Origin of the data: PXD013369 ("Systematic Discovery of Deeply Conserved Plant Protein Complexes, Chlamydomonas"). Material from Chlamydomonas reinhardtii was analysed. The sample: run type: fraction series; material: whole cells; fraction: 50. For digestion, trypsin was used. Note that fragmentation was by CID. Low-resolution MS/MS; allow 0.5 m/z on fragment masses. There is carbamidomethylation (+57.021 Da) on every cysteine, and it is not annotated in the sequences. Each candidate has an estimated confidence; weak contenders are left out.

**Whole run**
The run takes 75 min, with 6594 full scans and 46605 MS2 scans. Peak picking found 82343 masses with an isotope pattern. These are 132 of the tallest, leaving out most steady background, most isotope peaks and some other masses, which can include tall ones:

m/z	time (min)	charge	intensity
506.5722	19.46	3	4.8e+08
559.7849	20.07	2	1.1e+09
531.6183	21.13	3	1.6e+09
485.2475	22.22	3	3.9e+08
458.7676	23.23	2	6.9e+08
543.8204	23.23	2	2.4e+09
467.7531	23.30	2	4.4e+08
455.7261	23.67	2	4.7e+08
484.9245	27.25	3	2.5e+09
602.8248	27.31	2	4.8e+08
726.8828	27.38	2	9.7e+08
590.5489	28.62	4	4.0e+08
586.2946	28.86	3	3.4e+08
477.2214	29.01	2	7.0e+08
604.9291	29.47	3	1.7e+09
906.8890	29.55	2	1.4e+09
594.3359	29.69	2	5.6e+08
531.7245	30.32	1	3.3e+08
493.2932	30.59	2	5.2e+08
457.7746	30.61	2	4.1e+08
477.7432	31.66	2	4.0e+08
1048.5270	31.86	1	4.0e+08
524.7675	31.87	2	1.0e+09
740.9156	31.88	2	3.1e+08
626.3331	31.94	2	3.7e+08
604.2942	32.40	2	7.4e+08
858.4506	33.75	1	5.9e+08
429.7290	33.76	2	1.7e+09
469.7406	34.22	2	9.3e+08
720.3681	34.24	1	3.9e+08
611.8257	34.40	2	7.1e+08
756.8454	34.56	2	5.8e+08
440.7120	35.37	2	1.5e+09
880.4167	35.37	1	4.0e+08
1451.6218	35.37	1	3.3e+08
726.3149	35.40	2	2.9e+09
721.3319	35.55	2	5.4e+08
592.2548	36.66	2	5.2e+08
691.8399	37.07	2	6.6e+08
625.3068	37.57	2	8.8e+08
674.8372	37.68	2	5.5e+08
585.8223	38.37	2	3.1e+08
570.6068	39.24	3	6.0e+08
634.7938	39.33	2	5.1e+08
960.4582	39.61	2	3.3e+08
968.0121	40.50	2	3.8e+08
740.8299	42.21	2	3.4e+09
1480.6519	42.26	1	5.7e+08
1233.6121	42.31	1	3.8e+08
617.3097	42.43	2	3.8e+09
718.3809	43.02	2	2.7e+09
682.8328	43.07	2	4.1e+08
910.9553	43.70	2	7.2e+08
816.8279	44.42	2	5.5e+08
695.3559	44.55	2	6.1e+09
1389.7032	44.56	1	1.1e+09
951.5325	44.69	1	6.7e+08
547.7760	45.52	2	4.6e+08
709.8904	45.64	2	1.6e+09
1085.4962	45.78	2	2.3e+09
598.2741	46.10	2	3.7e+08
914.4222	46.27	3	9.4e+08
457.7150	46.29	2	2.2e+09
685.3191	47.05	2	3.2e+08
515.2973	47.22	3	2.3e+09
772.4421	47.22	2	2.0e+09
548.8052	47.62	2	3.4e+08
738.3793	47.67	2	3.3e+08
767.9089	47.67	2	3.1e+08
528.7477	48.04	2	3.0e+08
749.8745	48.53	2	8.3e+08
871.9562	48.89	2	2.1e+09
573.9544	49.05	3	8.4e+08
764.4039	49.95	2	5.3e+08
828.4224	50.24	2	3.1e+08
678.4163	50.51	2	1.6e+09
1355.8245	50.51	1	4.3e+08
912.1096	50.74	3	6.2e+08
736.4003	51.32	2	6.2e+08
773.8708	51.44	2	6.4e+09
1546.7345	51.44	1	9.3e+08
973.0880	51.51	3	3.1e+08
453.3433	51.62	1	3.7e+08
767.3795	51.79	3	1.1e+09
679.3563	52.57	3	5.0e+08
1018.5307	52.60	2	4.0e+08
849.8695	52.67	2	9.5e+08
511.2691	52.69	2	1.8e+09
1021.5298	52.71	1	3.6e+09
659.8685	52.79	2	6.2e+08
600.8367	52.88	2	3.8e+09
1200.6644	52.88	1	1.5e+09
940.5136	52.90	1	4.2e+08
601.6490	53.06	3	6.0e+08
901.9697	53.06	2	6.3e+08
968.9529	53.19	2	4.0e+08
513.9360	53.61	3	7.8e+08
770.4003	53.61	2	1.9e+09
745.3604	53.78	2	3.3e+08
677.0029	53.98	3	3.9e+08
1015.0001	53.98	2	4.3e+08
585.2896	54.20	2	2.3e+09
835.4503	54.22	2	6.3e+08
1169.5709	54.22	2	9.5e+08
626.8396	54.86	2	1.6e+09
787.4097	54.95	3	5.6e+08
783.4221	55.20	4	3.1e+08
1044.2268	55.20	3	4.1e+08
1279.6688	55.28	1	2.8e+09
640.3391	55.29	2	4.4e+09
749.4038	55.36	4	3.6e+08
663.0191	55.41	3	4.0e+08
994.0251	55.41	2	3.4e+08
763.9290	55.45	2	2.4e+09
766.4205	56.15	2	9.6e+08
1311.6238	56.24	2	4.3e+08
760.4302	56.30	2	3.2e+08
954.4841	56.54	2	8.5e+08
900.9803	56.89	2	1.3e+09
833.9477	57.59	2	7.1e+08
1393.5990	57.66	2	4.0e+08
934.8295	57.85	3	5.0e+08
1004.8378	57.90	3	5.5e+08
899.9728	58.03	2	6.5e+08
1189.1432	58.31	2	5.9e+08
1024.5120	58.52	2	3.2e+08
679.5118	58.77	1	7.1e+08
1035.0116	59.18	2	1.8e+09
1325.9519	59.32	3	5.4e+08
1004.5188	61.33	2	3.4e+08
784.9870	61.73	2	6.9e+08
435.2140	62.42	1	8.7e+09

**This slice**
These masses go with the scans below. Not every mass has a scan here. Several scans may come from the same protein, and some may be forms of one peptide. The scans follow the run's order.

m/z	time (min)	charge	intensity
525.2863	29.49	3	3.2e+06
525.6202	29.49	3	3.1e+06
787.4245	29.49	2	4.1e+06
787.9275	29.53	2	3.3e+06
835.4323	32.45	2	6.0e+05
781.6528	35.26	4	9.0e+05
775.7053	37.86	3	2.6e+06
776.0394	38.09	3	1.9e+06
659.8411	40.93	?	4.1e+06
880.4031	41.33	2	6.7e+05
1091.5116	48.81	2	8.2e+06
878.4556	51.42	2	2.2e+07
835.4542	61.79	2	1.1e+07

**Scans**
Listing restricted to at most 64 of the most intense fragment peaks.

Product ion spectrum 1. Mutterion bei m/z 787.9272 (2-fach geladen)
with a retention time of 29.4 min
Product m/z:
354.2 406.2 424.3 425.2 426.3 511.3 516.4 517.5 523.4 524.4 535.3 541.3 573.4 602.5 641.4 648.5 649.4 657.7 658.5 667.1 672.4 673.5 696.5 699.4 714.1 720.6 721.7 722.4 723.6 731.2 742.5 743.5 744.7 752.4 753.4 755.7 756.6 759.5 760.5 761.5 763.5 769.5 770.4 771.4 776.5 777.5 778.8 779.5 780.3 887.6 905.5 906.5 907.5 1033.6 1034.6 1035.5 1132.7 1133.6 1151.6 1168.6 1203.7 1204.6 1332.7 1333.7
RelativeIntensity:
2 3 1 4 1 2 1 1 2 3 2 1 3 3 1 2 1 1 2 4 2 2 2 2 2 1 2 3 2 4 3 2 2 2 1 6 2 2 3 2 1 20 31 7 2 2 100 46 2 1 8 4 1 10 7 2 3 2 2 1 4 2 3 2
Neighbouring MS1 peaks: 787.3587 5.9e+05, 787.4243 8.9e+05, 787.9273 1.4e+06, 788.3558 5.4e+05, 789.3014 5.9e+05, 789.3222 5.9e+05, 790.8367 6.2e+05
Annotated peaks: 406.2 is y4, 535.3 is y5 +E, 648.5 is y6 +L, 776.5 is y7 +Q, 905.5 is y8 +E, 1033.6 is y9 +K, 1132.7 is y10 +V, 1203.7 is y11 +A, 602.5 is y11++, 1332.7 is y12 +E, 667.1 is y12++, 1168.6 is b10, 425.2 is b4-NH3, 524.4 is b5-NH3, 778.8 is precursor-H2O++, 426.3 is b4-NH3 M+1, 906.5 is y8 M+1, 1034.6 is y9 M+1, 1133.6 is y10 M+1, 1204.6 is y11 M+1, 1333.7 is y12 M+1
Likeliest peptide: QLEAVKEQLEATSK picked at isotope +1 (99%)
From: Uncharacterized protein (CHLRE_17g720450v5, A0A2K3CQA7)

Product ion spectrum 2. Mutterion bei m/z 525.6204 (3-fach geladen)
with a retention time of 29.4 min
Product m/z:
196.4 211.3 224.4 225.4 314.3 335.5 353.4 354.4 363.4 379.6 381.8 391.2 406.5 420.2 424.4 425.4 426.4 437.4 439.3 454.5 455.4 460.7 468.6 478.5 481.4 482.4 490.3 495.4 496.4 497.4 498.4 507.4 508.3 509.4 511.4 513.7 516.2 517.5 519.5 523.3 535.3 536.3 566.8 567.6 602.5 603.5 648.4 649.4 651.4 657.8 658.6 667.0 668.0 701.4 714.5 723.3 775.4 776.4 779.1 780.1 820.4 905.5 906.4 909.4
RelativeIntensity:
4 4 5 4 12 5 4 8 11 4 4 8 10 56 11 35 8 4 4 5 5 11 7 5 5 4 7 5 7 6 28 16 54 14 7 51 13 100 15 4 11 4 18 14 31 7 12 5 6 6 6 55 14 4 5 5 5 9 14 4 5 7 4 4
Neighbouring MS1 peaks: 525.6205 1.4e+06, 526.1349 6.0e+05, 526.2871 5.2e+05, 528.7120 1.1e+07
Annotated peaks: 535.3 is y5, 648.4 is y6 +L, 776.4 is y7 +Q, 905.5 is y8 +E, 517.5 is y9++ +K, 566.8 is y10++ +V, 602.5 is y11++ +A, 667.0 is y12++ +E, 508.3 is y9-H2O++, 523.3 is b5-H2O, 651.4 is b6-H2O, 519.5 is precursor-H2O+++, 536.3 is y5 M+1, 649.4 is y6 M+1, 906.4 is y8 M+1
Likeliest peptide: QLEAVKEQLEATSK picked at isotope +1 (99%)
From: Uncharacterized protein (CHLRE_17g720450v5, A0A2K3CQA7)

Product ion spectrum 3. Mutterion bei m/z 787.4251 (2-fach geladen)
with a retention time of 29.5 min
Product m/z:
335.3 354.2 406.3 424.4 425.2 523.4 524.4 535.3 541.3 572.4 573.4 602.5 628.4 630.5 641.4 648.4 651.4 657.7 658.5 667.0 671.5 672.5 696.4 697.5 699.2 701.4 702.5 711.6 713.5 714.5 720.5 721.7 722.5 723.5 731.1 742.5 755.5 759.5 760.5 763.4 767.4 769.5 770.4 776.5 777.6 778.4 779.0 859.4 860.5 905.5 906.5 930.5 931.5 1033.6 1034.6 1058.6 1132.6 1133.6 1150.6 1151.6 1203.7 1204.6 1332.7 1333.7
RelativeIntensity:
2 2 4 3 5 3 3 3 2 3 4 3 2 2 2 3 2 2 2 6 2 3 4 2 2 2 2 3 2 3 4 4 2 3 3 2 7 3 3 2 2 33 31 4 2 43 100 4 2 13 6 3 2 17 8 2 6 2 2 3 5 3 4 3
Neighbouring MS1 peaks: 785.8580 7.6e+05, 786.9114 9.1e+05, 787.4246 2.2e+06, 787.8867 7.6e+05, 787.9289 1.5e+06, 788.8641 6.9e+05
Annotated peaks: 335.3 is y3 +TSK, 406.3 is y4 +A, 535.3 is y5 +E, 648.4 is y6 +L, 776.5 is y7 +Q, 905.5 is y8 +E, 1033.6 is y9 +K, 1132.6 is y10 +V, 1203.7 is y11 +A, 602.5 is y11++, 1332.7 is y12 +E, 667.0 is y12++, 723.5 is y13++ +L, 541.3 is b5, 630.5 is y6-H2O, 759.5 is y7-NH3, 354.2 is b3-NH3, 424.4 is b4-H2O, 425.2 is b4-NH3, 523.4 is b5-H2O, 651.4 is b6-H2O, 1150.6 is b10-H2O, 1151.6 is b10-NH3, 778.4 is precursor-H2O++, 777.6 is y7 M+1, 906.5 is y8 M+1, 1034.6 is y9 M+1, 1133.6 is y10 M+1, 1204.6 is y11 M+1, 1333.7 is y12 M+1
Likeliest peptide: QLEAVKEQLEATSK (99%)
From: Uncharacterized protein (CHLRE_17g720450v5, A0A2K3CQA7)

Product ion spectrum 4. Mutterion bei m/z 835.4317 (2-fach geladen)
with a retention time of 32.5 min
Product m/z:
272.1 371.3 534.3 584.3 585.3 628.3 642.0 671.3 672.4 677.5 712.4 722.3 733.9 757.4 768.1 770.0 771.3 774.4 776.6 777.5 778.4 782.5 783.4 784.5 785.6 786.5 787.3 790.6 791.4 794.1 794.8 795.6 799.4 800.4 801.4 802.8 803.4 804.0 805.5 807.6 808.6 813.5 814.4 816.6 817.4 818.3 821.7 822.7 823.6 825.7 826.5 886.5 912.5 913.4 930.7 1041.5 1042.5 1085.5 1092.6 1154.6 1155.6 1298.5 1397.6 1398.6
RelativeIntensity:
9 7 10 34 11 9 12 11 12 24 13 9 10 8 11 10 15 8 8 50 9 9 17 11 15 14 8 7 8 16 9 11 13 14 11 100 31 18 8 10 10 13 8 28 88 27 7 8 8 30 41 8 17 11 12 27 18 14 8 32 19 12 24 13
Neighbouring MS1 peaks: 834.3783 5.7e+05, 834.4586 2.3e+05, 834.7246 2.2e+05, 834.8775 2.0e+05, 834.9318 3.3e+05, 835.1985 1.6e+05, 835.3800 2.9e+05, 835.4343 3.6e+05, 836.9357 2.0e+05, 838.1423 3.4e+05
Annotated peaks: 584.3 is y5, 712.4 is y6 +Q, 783.4 is y7 +A, 912.5 is y8 +E, 1041.5 is y9 +E, 1154.6 is y10 +L, 642.0 is y11++ +K, 677.5 is y12++ +A, 777.5 is y14++ +AE, 628.3 is b6, 757.4 is b7 +E, 886.5 is b8 +E, 1085.5 is b10 +AQ, 825.7 is precursor-H2O++, 585.3 is y5 M+1, 784.5 is y7 M+1, 913.4 is y8 M+1, 1042.5 is y9 M+1, 1155.6 is y10 M+1
Likeliest peptide: DAEAKLEEAQPQLAR picked at isotope +1 (99%)
From: Uncharacterized protein (CHLRE_17g720450v5, A0A2K3CQA7)

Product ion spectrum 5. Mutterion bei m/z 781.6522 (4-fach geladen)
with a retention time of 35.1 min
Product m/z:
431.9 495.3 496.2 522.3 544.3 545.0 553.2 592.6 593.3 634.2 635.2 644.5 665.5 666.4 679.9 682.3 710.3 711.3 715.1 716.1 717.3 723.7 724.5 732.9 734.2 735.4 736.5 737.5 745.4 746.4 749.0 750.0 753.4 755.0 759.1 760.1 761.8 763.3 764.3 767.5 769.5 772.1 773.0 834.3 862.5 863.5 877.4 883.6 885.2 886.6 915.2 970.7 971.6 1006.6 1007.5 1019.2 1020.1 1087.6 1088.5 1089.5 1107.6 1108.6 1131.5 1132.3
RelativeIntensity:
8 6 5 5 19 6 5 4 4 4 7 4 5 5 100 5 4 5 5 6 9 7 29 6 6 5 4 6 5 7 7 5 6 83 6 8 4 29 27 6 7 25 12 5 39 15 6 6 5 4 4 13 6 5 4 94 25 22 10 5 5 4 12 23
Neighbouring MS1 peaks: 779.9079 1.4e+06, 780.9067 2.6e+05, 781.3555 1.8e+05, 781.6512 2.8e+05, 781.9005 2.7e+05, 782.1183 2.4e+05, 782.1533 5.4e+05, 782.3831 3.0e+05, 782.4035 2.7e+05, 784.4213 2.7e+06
Annotated peaks: 886.6 is y15++, 970.7 is y17++ +PA, 1019.2 is y18++ +P, 679.9 is y18+++, 1131.5 is y20++ +PQ, 755.0 is y20+++, 495.3 is b4, 862.5 is b8, 1087.6 is b10 +PQ, 544.3 is b10++, 717.3 is b7-NH3, 863.5 is b8 M+1, 1088.5 is b10 M+1
Likeliest peptide: RIPQPAAQPQPPAWQQAPHPSNEPVEPR (90%)
From: PPM-type phosphatase domain-containing protein (CHLRE_01g010250v5, A0A2K3E5D3)

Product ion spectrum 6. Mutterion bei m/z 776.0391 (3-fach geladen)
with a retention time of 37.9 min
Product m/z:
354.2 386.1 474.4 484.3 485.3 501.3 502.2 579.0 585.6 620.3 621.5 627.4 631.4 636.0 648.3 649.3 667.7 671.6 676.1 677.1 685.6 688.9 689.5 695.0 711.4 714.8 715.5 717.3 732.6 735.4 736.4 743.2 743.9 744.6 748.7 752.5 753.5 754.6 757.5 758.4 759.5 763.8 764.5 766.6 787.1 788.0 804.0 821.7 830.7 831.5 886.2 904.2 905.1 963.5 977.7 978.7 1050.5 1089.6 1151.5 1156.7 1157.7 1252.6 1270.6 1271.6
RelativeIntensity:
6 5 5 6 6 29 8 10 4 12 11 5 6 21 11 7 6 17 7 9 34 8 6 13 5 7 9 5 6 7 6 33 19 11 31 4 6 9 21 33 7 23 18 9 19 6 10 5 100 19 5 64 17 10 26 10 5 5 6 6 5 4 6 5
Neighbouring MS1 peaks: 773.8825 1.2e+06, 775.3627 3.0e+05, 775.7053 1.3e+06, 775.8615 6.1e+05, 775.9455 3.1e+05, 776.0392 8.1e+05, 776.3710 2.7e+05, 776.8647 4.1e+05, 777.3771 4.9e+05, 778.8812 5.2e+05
Annotated peaks: 631.4 is y6, 1156.7 is y11, 579.0 is y11++, 1270.6 is y12 +N, 636.0 is y12++, 671.6 is y13++ +A, 714.8 is y14++ +S, 743.2 is y15++ +G, 787.1 is y16++ +S, 830.7 is y17++ +S, 904.2 is y18++ +F, 977.7 is y19++ +M[+15.9949], 695.0 is y20+++ +Q, 753.5 is b6, 354.2 is b3-H2O, 648.3 is b5-H2O, 1151.5 is b11-H2O, 501.3 is y5-NH3 or b4-H2O, 1157.7 is y11 M+1, 1271.6 is y12 M+1
Likeliest peptide: ENQM[+15.9949]FSSGSANPDALELAATKK picked at isotope +1 (98%)
From: Uncharacterized protein (CHLRE_17g720450v5, A0A2K3CQA7)

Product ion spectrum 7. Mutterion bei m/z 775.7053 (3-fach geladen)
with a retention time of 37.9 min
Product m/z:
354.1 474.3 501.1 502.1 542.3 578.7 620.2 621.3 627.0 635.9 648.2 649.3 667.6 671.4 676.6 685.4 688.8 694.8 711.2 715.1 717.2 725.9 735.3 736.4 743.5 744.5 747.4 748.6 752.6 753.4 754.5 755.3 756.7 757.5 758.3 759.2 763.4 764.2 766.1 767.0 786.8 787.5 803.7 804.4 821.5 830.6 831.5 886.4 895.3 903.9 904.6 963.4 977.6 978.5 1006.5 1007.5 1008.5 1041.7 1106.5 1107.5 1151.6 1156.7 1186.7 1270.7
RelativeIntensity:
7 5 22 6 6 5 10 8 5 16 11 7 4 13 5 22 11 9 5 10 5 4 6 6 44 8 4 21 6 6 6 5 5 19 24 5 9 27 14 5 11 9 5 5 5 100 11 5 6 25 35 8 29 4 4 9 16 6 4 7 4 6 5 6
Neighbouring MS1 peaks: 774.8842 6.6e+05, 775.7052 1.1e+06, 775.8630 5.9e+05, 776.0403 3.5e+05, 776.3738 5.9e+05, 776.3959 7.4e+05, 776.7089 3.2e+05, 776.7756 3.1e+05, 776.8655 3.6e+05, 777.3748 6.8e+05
Annotated peaks: 1156.7 is y11, 1270.7 is y12 +N, 635.9 is y12++, 671.4 is y13++ +A, 715.1 is y14++ +S, 743.5 is y15++ +G, 786.8 is y16++ +S, 830.6 is y17++ +S, 903.9 is y18++ +F, 977.6 is y19++ +M[+15.9949], 694.8 is y20+++ +Q, 753.4 is b6, 904.6 is b17++, 354.1 is b3-H2O, 501.1 is b4-H2O, 648.2 is b5-H2O
Likeliest peptide: ENQM[+15.9949]FSSGSANPDALELAATKK (90%)
From: Uncharacterized protein (CHLRE_17g720450v5, A0A2K3CQA7)

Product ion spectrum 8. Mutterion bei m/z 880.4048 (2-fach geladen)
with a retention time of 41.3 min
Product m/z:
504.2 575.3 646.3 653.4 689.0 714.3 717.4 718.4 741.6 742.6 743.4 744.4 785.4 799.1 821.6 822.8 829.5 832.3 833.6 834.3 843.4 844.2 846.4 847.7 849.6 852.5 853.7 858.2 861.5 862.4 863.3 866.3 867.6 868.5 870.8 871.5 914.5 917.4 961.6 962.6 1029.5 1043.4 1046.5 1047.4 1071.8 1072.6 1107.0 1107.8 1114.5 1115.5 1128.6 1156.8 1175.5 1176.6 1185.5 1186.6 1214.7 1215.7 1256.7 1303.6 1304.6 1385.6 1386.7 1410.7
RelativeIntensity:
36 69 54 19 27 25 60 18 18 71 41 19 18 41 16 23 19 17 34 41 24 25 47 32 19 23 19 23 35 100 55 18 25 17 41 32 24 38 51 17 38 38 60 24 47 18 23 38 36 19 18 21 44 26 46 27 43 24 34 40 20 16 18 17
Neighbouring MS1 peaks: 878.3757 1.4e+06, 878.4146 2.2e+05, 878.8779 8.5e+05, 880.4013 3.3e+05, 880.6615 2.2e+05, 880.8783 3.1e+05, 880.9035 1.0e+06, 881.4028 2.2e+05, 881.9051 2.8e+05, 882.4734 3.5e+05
Annotated peaks: 504.2 is y4, 575.3 is y5 +A, 646.3 is y6 +A, 717.4 is y7 +A, 846.4 is y8 +E, 917.4 is y9 +A, 1046.5 is y10 +E, 1175.5 is y11 +E, 1303.6 is y12 +Q, 714.3 is b6, 843.4 is b7 +E, 914.5 is b8 +A, 1043.4 is b9 +E, 1114.5 is b10 +A, 1185.5 is b11 +A, 1256.7 is b12 +A, 1385.6 is b13 +E, 718.4 is y7 M+1, 1047.4 is y10 M+1, 1115.5 is b10 M+1, 1176.6 is y11 M+1, 1186.6 is b11 M+1, 1304.6 is y12 M+1
Likeliest peptide: VEEVQEEAEAAAEEAR (99%)
From: PPM-type phosphatase domain-containing protein (CHLRE_01g010250v5, A0A2K3E5D3)

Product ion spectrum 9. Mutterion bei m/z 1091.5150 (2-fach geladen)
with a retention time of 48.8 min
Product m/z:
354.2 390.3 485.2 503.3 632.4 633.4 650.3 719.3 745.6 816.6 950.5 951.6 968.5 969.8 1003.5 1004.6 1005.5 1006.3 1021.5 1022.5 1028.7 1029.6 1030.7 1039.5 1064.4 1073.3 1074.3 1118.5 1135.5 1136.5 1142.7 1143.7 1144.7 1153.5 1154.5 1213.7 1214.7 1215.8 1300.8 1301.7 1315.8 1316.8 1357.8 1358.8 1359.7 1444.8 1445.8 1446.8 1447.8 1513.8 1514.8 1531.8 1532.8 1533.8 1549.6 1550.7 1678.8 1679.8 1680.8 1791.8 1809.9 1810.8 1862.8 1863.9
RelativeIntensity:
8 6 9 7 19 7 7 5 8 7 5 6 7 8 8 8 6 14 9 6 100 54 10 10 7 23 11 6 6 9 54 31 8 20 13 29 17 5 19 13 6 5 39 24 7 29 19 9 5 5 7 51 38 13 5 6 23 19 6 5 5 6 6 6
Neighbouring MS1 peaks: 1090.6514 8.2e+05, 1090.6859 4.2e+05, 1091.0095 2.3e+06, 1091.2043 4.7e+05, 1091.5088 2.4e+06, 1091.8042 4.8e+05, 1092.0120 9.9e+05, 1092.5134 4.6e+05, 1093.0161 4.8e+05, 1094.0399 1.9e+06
Annotated peaks: 390.3 is y4, 632.4 is y6 +EL, 745.6 is y7 +L, 816.6 is y8 +A, 1028.7 is y10 +PD, 1142.7 is y11 +N, 1213.7 is y12 +A, 1300.8 is y13 +S, 1357.8 is y14 +G, 1444.8 is y15 +S, 1531.8 is y16 +S, 1809.9 is y18 +MF, 969.8 is y19++ +Q, 650.3 is b5, 968.5 is b9, 1039.5 is b10 +A, 1153.5 is b11 +N, 1549.6 is b15, 1791.8 is b17 +EL, 1862.8 is b18 +A, 1513.8 is y16-H2O, 1514.8 is y16-NH3, 354.2 is b3-H2O, 485.2 is b4-H2O, 719.3 is b6-H2O, 950.5 is b9-H2O, 951.6 is b9-NH3, 1021.5 is b10-H2O, 1135.5 is b11-H2O, 1136.5 is b11-NH3, 1678.8 is y17 or b16, 1029.6 is y10 M+1, 1143.7 is y11 M+1, 1154.5 is b11 M+1, 1214.7 is y12 M+1, 1301.7 is y13 M+1, 1358.8 is y14 M+1, 1445.8 is y15 M+1, 1532.8 is y16 M+1, 1550.7 is b15 M+1, 1810.8 is y18 M+1, 1863.9 is b18 M+1
Likeliest peptide: ENQMFSSGSANPDALELAATK picked at isotope +1 (99%)
From: Uncharacterized protein (CHLRE_17g720450v5, A0A2K3CQA7)

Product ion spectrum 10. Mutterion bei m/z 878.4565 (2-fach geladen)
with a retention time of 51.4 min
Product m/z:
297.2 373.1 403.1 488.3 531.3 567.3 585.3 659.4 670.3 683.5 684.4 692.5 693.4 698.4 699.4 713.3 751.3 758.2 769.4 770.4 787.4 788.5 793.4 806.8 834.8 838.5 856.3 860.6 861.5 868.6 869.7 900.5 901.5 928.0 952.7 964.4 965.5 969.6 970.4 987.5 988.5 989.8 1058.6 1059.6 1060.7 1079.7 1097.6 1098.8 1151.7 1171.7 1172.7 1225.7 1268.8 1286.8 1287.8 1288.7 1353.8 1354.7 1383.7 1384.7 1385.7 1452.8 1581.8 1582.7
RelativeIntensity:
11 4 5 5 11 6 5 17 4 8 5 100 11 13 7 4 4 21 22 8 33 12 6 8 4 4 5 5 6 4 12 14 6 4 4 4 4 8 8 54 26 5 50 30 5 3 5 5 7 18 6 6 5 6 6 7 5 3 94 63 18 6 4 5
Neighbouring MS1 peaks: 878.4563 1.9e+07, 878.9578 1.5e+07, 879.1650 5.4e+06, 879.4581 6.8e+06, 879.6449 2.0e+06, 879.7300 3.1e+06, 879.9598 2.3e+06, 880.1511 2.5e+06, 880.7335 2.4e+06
Annotated peaks: 403.1 is y3 +VER, 531.3 is y4 +Q, 659.4 is y5 +Q, 787.4 is y6 +Q, 900.5 is y7 +L, 987.5 is y8 +S, 1058.6 is y9 +A, 1171.7 is y10 +I, 1286.8 is y11 +D, 1383.7 is y12 +P, 692.5 is y12++, 758.2 is y13++ +M, 793.4 is y14++ +A, 373.1 is b4, 585.3 is b6 +PD, 698.4 is b7 +I, 769.4 is b8 +A, 969.6 is b10 +SL, 1097.6 is b11 +Q, 1225.7 is b12 +Q, 1353.8 is b13 +Q, 1452.8 is b14 +V, 1581.8 is b15 +E, 1268.8 is y11-H2O, 567.3 is b6-H2O, 751.3 is b8-H2O, 838.5 is b9-H2O, 1079.7 is b11-H2O, 670.3 is a7, 869.7 is precursor-H2O++, 699.4 is b7 M+1, 788.5 is y6 M+1, 901.5 is y7 M+1, 988.5 is y8 M+1, 1059.6 is y9 M+1, 1172.7 is y10 M+1, 1354.7 is b13 M+1, 1384.7 is y12 M+1, 1582.7 is b15 M+1
Likeliest peptide: LGAMPDIASLQQQVER (99%)
From: Uncharacterized protein (CHLRE_17g720450v5, A0A2K3CQA7)

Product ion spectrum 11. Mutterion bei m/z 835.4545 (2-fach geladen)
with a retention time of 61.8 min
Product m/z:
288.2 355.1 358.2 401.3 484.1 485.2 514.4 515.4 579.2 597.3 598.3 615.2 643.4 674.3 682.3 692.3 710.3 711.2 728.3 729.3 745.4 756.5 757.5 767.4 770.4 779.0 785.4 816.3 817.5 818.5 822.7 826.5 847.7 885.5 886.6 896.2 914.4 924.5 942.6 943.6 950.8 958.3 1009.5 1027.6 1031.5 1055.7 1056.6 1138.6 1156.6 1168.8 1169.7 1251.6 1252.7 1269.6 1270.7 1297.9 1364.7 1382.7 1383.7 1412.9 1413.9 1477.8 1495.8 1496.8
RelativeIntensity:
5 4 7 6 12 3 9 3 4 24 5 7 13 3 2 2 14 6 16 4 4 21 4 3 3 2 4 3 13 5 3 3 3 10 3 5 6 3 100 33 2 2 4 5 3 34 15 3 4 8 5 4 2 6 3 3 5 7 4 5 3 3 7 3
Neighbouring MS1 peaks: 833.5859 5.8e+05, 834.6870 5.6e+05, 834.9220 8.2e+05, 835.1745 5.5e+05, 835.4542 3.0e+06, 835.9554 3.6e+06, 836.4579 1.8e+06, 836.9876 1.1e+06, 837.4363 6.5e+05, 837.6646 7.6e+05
Annotated peaks: 288.2 is y2 +IR, 401.3 is y3 +L, 514.4 is y4 +L, 643.4 is y5 +E, 756.5 is y6 +L, 885.5 is y7 +E, 942.6 is y8 +G, 1055.7 is y9 +I, 1168.8 is y10 +L, 1297.9 is y11 +E, 1412.9 is y12 +D, 615.2 is b5, 728.3 is b6 +I, 785.4 is b7 +G, 914.4 is b8 +E, 1027.6 is b9 +L, 1156.6 is b10 +E, 1269.6 is b11 +L, 1382.7 is b12 +L, 1495.8 is b13 +I, 924.5 is y8-H2O, 355.1 is b3-H2O, 484.1 is b4-H2O, 597.3 is b5-H2O, 710.3 is b6-H2O, 767.4 is b7-H2O, 1009.5 is b9-H2O, 1138.6 is b10-H2O, 1251.6 is b11-H2O, 1364.7 is b12-H2O, 1477.8 is b13-H2O, 826.5 is precursor-H2O++, 515.4 is y4 M+1, 729.3 is b6 M+1, 757.5 is y6 M+1, 886.6 is y7 M+1, 943.6 is y8 M+1, 1056.6 is y9 M+1, 1169.7 is y10 M+1, 1270.7 is b11 M+1, 1383.7 is b12 M+1, 1413.9 is y12 M+1, 1496.8 is b13 M+1
Likeliest peptide: EQDELIGELELLIR (99%)
From: Uncharacterized protein (CHLRE_17g720450v5, A0A2K3CQA7)

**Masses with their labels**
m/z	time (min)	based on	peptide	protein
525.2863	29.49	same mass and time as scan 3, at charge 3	QLEAVKEQLEATSK	Uncharacterized protein (A0A2K3CQA7)
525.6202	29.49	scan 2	QLEAVKEQLEATSK picked at isotope +1	Uncharacterized protein (A0A2K3CQA7)
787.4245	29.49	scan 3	QLEAVKEQLEATSK	Uncharacterized protein (A0A2K3CQA7)
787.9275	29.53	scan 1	QLEAVKEQLEATSK picked at isotope +1	Uncharacterized protein (A0A2K3CQA7)
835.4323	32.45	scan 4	DAEAKLEEAQPQLAR picked at isotope +1	Uncharacterized protein (A0A2K3CQA7)
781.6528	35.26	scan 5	RIPQPAAQPQPPAWQQAPHPSNEPVEPR	PPM-type phosphatase domain-containing protein (A0A2K3E5D3)
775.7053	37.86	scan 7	ENQM[+15.9949]FSSGSANPDALELAATKK	Uncharacterized protein (A0A2K3CQA7)
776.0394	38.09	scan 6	ENQM[+15.9949]FSSGSANPDALELAATKK picked at isotope +1	Uncharacterized protein (A0A2K3CQA7)
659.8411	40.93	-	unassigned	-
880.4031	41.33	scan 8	VEEVQEEAEAAAEEAR	PPM-type phosphatase domain-containing protein (A0A2K3E5D3)
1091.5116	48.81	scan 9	ENQMFSSGSANPDALELAATK picked at isotope +1	Uncharacterized protein (A0A2K3CQA7)
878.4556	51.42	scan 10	LGAMPDIASLQQQVER	Uncharacterized protein (A0A2K3CQA7)
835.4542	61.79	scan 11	EQDELIGELELLIR	Uncharacterized protein (A0A2K3CQA7)

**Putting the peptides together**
- Scans 1, 2, 3, 4, 6, 7, 9, 10 and 11: 6 peptides of Uncharacterized protein (CHLRE_17g720450v5, A0A2K3CQA7). These scans cover residues 9-30, 58-71, 87-100, 109-124 and 127-141 of its 996 residues.
- Scans 5 and 8: 2 peptides of PPM-type phosphatase domain-containing protein (CHLRE_01g010250v5, A0A2K3E5D3). These scans cover residues 1239-1266 and 1378-1393 of its 2095 residues.